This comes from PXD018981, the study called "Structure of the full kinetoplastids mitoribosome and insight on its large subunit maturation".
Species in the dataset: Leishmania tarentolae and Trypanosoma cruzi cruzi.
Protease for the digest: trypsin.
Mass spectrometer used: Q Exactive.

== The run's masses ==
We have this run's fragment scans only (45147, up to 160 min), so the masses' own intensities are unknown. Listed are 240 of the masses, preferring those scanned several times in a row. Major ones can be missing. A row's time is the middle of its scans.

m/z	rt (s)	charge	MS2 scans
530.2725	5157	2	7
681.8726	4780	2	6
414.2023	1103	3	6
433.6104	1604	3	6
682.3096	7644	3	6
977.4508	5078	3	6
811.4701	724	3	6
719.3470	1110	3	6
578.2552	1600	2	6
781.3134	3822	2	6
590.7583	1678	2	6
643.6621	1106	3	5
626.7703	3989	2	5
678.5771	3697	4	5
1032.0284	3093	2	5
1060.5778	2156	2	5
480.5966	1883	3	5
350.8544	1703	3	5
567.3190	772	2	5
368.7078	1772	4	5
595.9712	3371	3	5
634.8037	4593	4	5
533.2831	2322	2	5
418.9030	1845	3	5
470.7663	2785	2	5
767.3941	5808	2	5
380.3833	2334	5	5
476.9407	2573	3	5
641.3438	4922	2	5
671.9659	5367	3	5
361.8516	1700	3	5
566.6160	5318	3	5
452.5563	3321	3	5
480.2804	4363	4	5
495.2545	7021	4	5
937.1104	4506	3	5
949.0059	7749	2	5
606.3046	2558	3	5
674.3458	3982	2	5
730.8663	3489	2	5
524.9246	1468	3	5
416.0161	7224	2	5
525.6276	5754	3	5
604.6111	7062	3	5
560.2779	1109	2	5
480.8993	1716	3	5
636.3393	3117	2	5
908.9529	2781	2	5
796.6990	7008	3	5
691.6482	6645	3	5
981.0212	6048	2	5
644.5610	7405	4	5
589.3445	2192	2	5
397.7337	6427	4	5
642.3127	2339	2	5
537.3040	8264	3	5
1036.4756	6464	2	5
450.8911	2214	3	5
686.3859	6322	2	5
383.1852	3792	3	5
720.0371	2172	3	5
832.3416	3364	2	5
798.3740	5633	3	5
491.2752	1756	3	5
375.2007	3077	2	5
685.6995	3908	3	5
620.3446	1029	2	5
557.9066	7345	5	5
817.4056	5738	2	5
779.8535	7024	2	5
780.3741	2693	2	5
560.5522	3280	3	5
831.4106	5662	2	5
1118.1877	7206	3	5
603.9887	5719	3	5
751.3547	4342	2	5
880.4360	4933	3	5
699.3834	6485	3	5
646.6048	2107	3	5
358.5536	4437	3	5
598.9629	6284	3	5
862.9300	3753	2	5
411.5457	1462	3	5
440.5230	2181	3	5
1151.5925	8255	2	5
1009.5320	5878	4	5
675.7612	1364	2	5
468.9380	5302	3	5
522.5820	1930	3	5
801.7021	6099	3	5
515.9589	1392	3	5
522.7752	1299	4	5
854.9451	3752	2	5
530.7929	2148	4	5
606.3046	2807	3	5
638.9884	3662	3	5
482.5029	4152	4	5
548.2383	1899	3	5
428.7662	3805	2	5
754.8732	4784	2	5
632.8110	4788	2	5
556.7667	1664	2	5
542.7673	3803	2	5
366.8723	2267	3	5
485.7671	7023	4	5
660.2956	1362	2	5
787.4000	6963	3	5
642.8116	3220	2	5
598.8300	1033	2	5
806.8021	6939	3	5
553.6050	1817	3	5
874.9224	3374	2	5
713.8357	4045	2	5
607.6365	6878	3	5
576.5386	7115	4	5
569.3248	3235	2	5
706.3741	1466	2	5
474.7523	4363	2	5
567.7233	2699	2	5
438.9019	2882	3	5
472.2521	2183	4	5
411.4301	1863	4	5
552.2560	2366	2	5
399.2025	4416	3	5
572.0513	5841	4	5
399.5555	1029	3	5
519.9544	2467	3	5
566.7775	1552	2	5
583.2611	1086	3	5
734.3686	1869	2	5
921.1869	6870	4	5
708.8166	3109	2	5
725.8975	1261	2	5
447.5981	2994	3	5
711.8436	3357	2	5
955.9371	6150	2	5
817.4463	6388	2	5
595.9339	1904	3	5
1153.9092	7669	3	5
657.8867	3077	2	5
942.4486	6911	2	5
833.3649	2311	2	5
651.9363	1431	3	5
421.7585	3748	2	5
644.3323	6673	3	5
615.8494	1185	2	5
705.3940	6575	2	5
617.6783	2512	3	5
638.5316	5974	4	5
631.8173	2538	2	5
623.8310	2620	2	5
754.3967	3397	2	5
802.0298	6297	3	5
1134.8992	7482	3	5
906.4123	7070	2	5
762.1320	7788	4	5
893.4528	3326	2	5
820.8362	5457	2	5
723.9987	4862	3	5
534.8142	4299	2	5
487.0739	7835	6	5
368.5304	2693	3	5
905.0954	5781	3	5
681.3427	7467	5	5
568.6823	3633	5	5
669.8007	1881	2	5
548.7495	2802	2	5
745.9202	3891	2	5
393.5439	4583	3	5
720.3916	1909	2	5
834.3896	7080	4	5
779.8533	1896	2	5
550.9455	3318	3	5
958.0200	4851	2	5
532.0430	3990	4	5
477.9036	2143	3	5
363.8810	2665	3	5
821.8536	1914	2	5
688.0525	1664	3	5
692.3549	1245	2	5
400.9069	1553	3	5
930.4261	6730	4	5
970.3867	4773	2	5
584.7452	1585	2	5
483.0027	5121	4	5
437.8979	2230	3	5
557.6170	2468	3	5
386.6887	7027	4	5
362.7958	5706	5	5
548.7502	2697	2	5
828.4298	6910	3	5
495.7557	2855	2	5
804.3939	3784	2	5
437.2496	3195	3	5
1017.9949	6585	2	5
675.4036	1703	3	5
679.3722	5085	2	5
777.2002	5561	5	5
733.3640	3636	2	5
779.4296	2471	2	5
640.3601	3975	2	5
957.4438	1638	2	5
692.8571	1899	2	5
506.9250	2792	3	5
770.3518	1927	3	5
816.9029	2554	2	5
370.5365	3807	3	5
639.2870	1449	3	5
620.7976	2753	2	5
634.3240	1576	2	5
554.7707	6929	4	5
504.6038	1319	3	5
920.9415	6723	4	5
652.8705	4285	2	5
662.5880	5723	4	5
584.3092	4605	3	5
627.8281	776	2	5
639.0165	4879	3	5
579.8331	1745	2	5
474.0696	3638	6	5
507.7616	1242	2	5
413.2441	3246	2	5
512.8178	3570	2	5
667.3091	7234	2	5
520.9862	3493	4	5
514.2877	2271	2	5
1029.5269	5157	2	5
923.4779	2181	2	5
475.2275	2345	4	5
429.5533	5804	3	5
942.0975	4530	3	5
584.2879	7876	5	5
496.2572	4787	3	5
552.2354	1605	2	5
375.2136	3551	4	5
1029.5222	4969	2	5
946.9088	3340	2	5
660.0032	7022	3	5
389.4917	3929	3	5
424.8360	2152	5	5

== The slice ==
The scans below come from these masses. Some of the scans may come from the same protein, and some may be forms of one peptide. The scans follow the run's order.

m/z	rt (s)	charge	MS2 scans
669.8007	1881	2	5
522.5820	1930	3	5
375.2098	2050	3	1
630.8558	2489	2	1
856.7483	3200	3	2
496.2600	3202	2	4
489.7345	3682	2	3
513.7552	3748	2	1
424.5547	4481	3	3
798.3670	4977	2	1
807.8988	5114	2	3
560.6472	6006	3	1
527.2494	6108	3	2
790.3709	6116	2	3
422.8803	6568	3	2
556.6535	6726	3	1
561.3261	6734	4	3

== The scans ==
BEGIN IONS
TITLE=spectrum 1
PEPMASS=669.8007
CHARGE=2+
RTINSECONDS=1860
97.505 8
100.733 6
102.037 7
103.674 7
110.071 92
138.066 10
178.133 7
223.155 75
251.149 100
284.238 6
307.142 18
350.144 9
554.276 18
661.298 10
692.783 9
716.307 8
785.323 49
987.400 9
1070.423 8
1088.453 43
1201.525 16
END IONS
Peaks accounted for: 251.149 b2, 110.071 Imm-H, 223.155 a2, 785.323 y6, 1088.453 y9, 307.142 y2, 554.276 b5, 1201.525 y10, 987.400 y8, 350.144 internal PHD
Peptide call: HLTAMPHDEC(+57.02)K 0.99
From: LIM zinc-binding domain-containing protein (C3747_89g88, A0A2V2WIZ8, Trypanosoma cruzi)

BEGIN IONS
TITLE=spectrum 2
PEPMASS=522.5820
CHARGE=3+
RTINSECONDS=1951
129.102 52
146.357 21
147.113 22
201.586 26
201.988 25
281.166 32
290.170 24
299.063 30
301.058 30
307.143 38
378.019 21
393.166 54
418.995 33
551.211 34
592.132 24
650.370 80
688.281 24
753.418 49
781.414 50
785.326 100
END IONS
Against scan 1, this peptide measures about 227.14 Da heavier. Shared peaks include scan 1's y2 and y6. Moved by the same mass: scan 1's b5 to 781.414 (b7 here).
Peaks accounted for: 785.326 y6, 650.370 b6, 393.166 y6^2, 129.102 y1-H2O, 781.414 b7, 753.418 a7, 307.143 y2, 551.211 y4, 281.166 b5-H2O^2, 688.281 y5, 290.170 b5^2, 147.113 y1
Peptide call: ARHLTAMPHDEC(+57.02)K 0.99
From: LIM zinc-binding domain-containing protein (C3747_89g88, A0A2V2WIZ8, Trypanosoma cruzi)

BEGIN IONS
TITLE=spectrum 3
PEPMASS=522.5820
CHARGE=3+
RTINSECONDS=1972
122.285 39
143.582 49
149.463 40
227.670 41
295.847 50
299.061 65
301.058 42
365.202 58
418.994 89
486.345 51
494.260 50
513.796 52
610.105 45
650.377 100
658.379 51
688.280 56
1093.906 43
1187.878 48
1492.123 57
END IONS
Peaks accounted for: 650.377 b6, 365.202 b3, 688.280 y5
Peptide call: ARHLTAMPHDEC(+57.02)K 0.90
From: LIM zinc-binding domain-containing protein (C3747_89g88, A0A2V2WIZ8, Trypanosoma cruzi)

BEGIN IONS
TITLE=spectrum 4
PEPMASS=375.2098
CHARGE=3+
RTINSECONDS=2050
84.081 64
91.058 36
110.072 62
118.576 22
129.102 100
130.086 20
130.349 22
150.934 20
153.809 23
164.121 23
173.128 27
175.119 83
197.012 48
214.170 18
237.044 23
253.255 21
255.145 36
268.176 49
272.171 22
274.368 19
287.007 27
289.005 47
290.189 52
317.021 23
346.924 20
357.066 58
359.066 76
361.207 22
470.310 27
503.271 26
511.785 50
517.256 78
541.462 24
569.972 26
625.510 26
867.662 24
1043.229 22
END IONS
Peaks accounted for: 175.119 y1, 517.256 y4, 110.072 Imm-H, 511.785 y8^2, 255.145 y2-NH3, 470.310 b4, 173.128 a2, 503.271 y8-NH3^2, 361.207 b6^2, 272.171 y2
Peptide call: TVRLHNMPR 0.95
From: CRIB domain-containing protein (ECC02_005046, A0A7J6Y6I5, Trypanosoma cruzi)

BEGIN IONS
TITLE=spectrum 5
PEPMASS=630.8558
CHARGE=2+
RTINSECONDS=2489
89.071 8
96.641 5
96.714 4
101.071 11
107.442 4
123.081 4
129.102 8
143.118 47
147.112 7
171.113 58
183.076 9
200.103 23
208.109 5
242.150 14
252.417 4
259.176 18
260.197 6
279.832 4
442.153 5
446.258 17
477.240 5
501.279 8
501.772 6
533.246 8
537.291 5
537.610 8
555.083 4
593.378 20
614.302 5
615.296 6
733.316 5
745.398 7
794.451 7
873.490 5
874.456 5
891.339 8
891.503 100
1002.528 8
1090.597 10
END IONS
Peaks accounted for: 891.503 y8, 171.113 b2, 143.118 a2, 200.103 internal AQ, 593.378 y5, 446.258 y8^2, 242.150 b3, 101.071 Imm-Q, 1090.597 y10, 533.246 internal PSNPH, 501.279 y9-H2O^2, 1002.528 y9-NH3, 129.102 y1-H2O, 147.112 y1, 794.451 y7, 260.197 y2, 501.772 y9-NH3^2, 873.490 y8-H2O, 537.291 y10-NH3^2
Peptide call: AVAQPSNPHVLK 0.99
From: G domain-containing protein (ECC02_003565, A0A7J6Y9D3, Trypanosoma cruzi)

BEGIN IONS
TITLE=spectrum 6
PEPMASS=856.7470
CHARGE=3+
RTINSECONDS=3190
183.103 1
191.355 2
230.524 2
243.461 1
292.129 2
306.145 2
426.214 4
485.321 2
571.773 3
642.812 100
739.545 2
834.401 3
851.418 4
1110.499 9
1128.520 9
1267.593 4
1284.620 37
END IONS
Peaks accounted for: none
Peptide call: not identified

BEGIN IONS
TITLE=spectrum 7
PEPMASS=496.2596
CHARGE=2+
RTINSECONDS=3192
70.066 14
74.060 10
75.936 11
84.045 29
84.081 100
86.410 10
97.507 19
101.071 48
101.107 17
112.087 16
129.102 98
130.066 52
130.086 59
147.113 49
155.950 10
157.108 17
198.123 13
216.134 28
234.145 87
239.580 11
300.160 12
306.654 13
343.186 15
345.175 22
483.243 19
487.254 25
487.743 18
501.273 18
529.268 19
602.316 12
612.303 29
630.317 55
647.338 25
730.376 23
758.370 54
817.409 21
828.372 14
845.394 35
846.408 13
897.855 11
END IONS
Peaks accounted for: 84.081 Imm-K-NH3, 129.102 y1-H2O, 234.145 y2, 130.086 y1-NH3, 630.317 b4, 758.370 b5, 147.113 y1, 101.071 Imm-Q, 845.394 b6, 612.303 b4-H2O, 84.045 Imm-Q-NH3, 216.134 y2-H2O, 487.254 prec-H2O^2, 730.376 a5, 345.175 y3-NH3, 817.409 y6-H2O, 529.268 b3, 487.743 prec-NH3^2, 501.273 a3, 101.107 Imm-K, 112.087 Imm-R-NH3, 343.186 b2, 828.372 b6-NH3, 306.654 b4-H2O^2, 602.316 a4, 74.060 Imm-T
Peptide call: RWWTQSK 0.95
From: LIM zinc-binding domain-containing protein (C3747_89g88, A0A2V2WIZ8, Trypanosoma cruzi)

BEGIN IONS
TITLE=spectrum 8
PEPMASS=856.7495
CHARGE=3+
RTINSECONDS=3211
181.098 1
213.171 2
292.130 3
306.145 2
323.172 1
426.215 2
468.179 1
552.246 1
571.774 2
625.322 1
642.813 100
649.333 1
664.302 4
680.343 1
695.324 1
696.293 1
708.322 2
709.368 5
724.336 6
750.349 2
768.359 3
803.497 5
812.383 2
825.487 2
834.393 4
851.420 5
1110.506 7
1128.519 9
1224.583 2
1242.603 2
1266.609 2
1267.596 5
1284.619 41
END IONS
Peaks accounted for: none
Peptide call: no reliable match

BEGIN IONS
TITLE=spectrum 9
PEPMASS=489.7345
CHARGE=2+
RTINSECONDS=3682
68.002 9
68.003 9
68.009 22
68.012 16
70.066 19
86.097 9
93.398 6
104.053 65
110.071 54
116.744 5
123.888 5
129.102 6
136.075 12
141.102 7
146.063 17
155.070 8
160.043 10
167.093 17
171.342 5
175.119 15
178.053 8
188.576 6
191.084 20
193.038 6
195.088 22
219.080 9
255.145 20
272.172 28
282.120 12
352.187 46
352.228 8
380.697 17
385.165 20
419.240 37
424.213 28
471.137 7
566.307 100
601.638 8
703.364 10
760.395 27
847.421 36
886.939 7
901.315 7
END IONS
Peaks accounted for: 566.307 y4, 104.053 Imm-M, 110.071 Imm-H, 352.187 y5^2, 419.240 y3, 847.421 y7, 424.213 y7^2, 272.172 y2, 760.395 y6, 195.088 internal GH, 255.145 y2-NH3, 191.084 a2, 70.066 Imm-P, 380.697 y6^2, 167.093 internal GH-CO, 175.119 y1, 282.120 internal SGH, 703.364 y5, 219.080 b2
Peptide call: MSGHFFPR 0.99
From: LIM zinc-binding domain-containing protein (C3747_89g88, A0A2V2WIZ8, Trypanosoma cruzi)

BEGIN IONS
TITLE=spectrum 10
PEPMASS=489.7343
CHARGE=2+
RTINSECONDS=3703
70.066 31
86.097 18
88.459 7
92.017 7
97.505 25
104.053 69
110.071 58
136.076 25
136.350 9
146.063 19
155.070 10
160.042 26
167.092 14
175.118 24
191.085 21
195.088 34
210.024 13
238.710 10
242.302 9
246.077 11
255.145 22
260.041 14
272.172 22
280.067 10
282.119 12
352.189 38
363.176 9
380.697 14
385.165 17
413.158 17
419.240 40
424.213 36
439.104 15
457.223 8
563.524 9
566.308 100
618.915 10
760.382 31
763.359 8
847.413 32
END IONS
Same precursor as scan 9 and at about the same time. Shared peaks include that scan's y2, y3, y4, y5^2, y6, y6^2, y7 and y7^2.
Peaks accounted for: 566.308 y4, 104.053 Imm-M, 110.071 Imm-H, 419.240 y3, 352.189 y5^2, 424.213 y7^2, 195.088 internal GH, 847.413 y7, 760.382 y6, 70.066 Imm-P, 175.118 y1, 272.172 y2, 255.145 y2-NH3, 191.085 a2, 385.165 a4, 413.158 b4, 380.697 y6^2, 167.092 internal GH-CO, 282.119 internal SGH
Peptide call: MSGHFFPR 0.99
From: LIM zinc-binding domain-containing protein (C3747_89g88, A0A2V2WIZ8, Trypanosoma cruzi)

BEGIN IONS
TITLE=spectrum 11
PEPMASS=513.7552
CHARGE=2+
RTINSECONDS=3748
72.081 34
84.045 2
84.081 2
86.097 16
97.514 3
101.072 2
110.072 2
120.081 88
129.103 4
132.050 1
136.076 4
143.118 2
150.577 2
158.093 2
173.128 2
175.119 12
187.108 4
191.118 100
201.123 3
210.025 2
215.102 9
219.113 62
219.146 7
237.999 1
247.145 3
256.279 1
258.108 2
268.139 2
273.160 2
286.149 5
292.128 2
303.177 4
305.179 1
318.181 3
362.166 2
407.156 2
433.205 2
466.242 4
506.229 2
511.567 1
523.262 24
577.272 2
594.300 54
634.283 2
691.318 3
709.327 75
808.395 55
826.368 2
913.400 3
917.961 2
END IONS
Peaks accounted for: 191.118 a2, 120.081 Imm-F, 709.327 y6, 219.113 b2, 808.395 y7, 594.300 y5, 72.081 Imm-V, 523.262 y4, 175.119 y1, 215.102 internal VD, 286.149 y2-NH3, 466.242 y3, 136.076 Imm-Y, 303.177 y2, 187.108 internal VD-CO, 691.318 y6-H2O, 247.145 internal FV, 318.181 b3, 158.093 y1-NH3, 101.072 Imm-Q, 433.205 b4, 292.128 internal YQ, 407.156 internal DAGY, 84.045 Imm-Q-NH3, 577.272 y5-NH3
Peptide call: AFVDAGYQR 0.99
From: Mitochondrial small ribosomal subunit Rsm22 (LtaPh_2403200, A0A640KIN5, Leishmania tarentolae)

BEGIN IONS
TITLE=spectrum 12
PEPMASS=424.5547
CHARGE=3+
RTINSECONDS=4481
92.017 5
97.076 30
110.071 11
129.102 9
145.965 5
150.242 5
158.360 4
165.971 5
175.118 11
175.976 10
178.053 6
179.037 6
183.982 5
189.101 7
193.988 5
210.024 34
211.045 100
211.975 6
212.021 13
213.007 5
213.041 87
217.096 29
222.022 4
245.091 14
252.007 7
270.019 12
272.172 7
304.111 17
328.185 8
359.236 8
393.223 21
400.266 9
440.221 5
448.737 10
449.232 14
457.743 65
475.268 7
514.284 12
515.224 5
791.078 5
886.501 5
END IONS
Peaks accounted for: none
Peptide call: unassigned

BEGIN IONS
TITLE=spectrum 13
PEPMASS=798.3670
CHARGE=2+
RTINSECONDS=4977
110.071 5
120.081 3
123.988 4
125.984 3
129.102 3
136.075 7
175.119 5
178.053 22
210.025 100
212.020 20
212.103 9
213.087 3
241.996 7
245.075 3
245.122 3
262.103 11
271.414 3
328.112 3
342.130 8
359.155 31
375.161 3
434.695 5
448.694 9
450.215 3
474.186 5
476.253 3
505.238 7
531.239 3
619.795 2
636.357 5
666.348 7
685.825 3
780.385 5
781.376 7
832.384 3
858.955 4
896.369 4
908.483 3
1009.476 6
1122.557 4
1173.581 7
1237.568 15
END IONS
Peaks accounted for: 359.155 y3, 1237.568 b10, 262.103 y2, 448.694 b7^2, 342.130 y3-NH3, 505.238 b8^2, 1173.581 b10-CH4SO, 1009.476 b8, 474.186 y4, 110.071 Imm-H, 896.369 b7, 1122.557 b9, 120.081 Imm-F, 245.075 y2-NH3, 832.384 b7-CH4SO, 531.239 b4, 375.161 b6^2
Peptide call: HQHQM(+15.99)AFLLDPNE 0.99
From: LIM zinc-binding domain-containing protein (C3747_89g88, A0A2V2WIZ8, Trypanosoma cruzi)

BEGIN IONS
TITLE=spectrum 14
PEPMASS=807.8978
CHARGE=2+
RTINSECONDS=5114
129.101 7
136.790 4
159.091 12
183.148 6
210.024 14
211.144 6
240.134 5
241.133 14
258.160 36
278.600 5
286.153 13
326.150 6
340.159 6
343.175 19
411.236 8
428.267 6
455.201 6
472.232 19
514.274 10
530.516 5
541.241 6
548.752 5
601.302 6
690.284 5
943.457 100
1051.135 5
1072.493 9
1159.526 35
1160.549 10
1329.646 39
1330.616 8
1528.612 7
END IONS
Peaks accounted for: 943.457 y10, 1329.646 y14, 258.160 a2, 1159.526 y12, 343.175 b3, 472.232 y10^2, 286.153 b2, 159.091 Imm-W, 514.274 y5, 1072.493 y11, 601.302 y6, 340.159 internal PGAN
Peptide call: WVGLSEPSGTSPGANR 0.90
From: G domain-containing protein (ECC02_003565, A0A7J6Y9D3, Trypanosoma cruzi)

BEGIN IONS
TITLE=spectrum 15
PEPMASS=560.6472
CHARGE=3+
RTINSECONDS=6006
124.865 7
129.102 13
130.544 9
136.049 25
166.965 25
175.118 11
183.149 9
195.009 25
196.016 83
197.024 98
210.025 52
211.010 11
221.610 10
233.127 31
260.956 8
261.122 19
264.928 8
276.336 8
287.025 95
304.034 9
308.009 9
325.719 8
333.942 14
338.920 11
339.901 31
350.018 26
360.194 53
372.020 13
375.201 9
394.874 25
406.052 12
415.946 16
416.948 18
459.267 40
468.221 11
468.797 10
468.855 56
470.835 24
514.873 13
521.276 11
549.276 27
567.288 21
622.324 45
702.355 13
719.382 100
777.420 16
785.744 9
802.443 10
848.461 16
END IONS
Peaks accounted for: 719.382 y6, 360.194 y3, 622.324 y5, 459.267 y4, 549.276 b6-H2O, 567.288 b6, 848.461 b9, 777.420 b8, 702.355 y6-NH3, 468.221 b5, 175.118 y1
Peptide call: GSVHSVPLALPYVQGR 0.99
From: CRIB domain-containing protein (ECC02_005046, A0A7J6Y6I5, Trypanosoma cruzi)

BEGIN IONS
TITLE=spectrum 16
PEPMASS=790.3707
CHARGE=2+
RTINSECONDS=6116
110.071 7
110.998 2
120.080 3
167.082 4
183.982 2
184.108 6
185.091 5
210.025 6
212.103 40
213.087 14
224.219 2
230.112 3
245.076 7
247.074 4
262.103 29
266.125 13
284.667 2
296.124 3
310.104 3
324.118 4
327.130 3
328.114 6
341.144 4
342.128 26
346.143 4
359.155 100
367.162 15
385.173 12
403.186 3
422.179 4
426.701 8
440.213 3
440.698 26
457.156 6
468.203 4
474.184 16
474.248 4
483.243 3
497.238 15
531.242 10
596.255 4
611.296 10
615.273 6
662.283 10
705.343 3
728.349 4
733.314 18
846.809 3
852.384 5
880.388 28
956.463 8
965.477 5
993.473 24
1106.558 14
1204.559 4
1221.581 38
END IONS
Compared with scan 13, the neutral mass is about 15.99 Da lighter. The peaks in common include that scan's b4, y2, y3 and y4. Moved by the same mass, divided by the ion's charge: that scan's b6^2 to 367.162, b7 to 880.388, b7^2 to 440.698, b8 to 993.473, b8^2 to 497.238.
Peaks accounted for: 359.155 y3, 212.103 internal PN, 1221.581 b10, 262.103 y2, 880.388 b7, 342.128 y3-NH3, 440.698 b7^2, 993.473 b8, 733.314 b6, 474.184 y4, 497.238 b8^2, 367.162 b6^2, 1106.558 b9, 213.087 internal DP, 266.125 b2, 385.173 b3-H2O, 611.296 b10^2, 662.283 b5, 531.242 b4, 245.076 y2-NH3, 110.071 Imm-H, 457.156 y4-NH3, 184.108 internal PN-CO, 185.091 internal DP-CO, 965.477 a8, 341.144 y3-H2O, 468.203 internal HQMA, 1204.559 b10-NH3, 120.080 Imm-F, 327.130 internal DPN, 403.186 b3, 440.213 internal LDPN
Peptide call: HQHQMAFLLDPNE 0.99
From: LIM zinc-binding domain-containing protein (C3747_89g88, A0A2V2WIZ8, Trypanosoma cruzi)

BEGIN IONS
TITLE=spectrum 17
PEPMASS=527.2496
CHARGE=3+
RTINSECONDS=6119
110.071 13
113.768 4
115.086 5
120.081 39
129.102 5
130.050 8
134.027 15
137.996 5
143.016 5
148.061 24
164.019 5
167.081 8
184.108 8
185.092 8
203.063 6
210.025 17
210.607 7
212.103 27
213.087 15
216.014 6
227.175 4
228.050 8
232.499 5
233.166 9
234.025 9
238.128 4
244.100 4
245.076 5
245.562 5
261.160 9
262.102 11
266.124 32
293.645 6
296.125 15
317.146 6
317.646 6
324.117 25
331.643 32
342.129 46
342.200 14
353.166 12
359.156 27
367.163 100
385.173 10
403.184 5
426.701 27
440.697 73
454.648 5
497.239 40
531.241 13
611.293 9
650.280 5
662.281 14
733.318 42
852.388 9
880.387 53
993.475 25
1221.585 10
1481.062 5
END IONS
Same neutral mass as scan 16, at another charge and at about the same time. Recurring here: that scan's b7, b7^2, b8, b8^2, b10, b10^2, y2 and y3.
Peaks accounted for: 367.163 b6^2, 440.697 b7^2, 880.387 b7, 342.129 y3-NH3, 733.318 b6, 497.239 b8^2, 120.081 Imm-F, 331.643 b5^2, 266.124 b2, 212.103 internal PN, 359.156 y3, 993.475 b8, 148.061 y1, 213.087 internal DP, 342.200 internal LLD, 662.281 b5, 531.241 b4, 110.071 Imm-H, 262.102 y2, 1221.585 b10, 385.173 b3-H2O, 611.293 b10^2, 261.160 internal FL, 852.388 a7, 233.166 internal FL-CO, 130.050 y1-H2O, 184.108 internal PN-CO, 185.092 internal DP-CO, 245.076 y2-NH3, 403.184 b3, 227.175 internal LL, 238.128 a2
Peptide call: HQHQMAFLLDPNE 0.99
From: LIM zinc-binding domain-containing protein (C3747_89g88, A0A2V2WIZ8, Trypanosoma cruzi)

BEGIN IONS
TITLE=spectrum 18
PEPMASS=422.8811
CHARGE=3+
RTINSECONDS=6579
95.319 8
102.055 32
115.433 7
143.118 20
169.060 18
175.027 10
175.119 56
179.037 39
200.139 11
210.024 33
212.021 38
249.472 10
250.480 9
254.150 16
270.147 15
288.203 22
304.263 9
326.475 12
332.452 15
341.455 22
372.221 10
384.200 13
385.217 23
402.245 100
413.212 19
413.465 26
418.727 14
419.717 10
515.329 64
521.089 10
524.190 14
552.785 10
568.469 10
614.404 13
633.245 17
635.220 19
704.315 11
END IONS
Peaks accounted for: none
Peptide call: no reliable match

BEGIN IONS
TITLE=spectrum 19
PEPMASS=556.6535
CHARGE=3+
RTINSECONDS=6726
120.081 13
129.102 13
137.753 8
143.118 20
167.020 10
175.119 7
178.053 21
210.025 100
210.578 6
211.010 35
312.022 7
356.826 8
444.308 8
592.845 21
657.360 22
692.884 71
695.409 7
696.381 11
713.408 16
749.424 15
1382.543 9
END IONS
Peaks accounted for: 692.884 y13^2, 657.360 y12^2, 592.845 y11^2, 143.118 a2, 713.408 y6, 749.424 y14^2, 696.381 y6-NH3, 444.308 y3, 175.119 y1
Peptide call: GLIAETSGLIPGDRLR 0.90
From: EngB-type G domain-containing protein (C3747_83g31, A0A2V2WKU1, Trypanosoma cruzi)

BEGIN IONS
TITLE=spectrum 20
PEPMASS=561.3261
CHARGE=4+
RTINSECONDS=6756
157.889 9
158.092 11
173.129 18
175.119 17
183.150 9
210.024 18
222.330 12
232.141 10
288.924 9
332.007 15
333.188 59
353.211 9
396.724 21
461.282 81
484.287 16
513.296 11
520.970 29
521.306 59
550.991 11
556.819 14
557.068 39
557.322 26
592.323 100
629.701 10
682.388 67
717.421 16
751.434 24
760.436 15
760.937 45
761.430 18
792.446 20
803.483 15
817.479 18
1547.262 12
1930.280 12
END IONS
Peaks accounted for: none
Peptide call: unassigned

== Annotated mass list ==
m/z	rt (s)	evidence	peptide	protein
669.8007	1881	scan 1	HLTAMPHDEC(+57.02)K	LIM zinc-binding domain-containing protein (A0A2V2WIZ8)
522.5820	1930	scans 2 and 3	ARHLTAMPHDEC(+57.02)K	LIM zinc-binding domain-containing protein (A0A2V2WIZ8)
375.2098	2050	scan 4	TVRLHNMPR	CRIB domain-containing protein (A0A7J6Y6I5)
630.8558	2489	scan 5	AVAQPSNPHVLK	G domain-containing protein (A0A7J6Y9D3)
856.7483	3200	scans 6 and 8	unknown	-
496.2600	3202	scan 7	RWWTQSK	LIM zinc-binding domain-containing protein (A0A2V2WIZ8)
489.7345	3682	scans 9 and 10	MSGHFFPR	LIM zinc-binding domain-containing protein (A0A2V2WIZ8)
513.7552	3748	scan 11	AFVDAGYQR	Mitochondrial small ribosomal subunit Rsm22 (A0A640KIN5)
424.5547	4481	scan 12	unknown	-
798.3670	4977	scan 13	HQHQM(+15.99)AFLLDPNE	LIM zinc-binding domain-containing protein (A0A2V2WIZ8)
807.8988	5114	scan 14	WVGLSEPSGTSPGANR	G domain-containing protein (A0A7J6Y9D3)
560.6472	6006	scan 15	GSVHSVPLALPYVQGR	CRIB domain-containing protein (A0A7J6Y6I5)
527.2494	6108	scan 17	HQHQMAFLLDPNE	LIM zinc-binding domain-containing protein (A0A2V2WIZ8)
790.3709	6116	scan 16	HQHQMAFLLDPNE	LIM zinc-binding domain-containing protein (A0A2V2WIZ8)
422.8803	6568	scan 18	unknown	-
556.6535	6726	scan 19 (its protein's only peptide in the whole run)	GLIAETSGLIPGDRLR	EngB-type G domain-containing protein (A0A2V2WKU1) (rests on one peptide)
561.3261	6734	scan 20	unknown	-

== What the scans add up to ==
- Scans 1, 2, 3, 7, 9, 10, 13, 16 and 17: 5 peptides of LIM zinc-binding domain-containing protein (C3747_89g88, A0A2V2WIZ8, Trypanosoma cruzi). These scans cover residues 42-61 and 176-196 of its 196 residues.
- Scans 4 and 15: 2 peptides of CRIB domain-containing protein (ECC02_005046, A0A7J6Y6I5, Trypanosoma cruzi). These scans cover residues 101-109 and 341-356 of its 359 residues.
- Scans 5 and 14: 2 peptides of G domain-containing protein (ECC02_003565, A0A7J6Y9D3, Trypanosoma cruzi). These scans cover residues 134-161 of its 449 residues.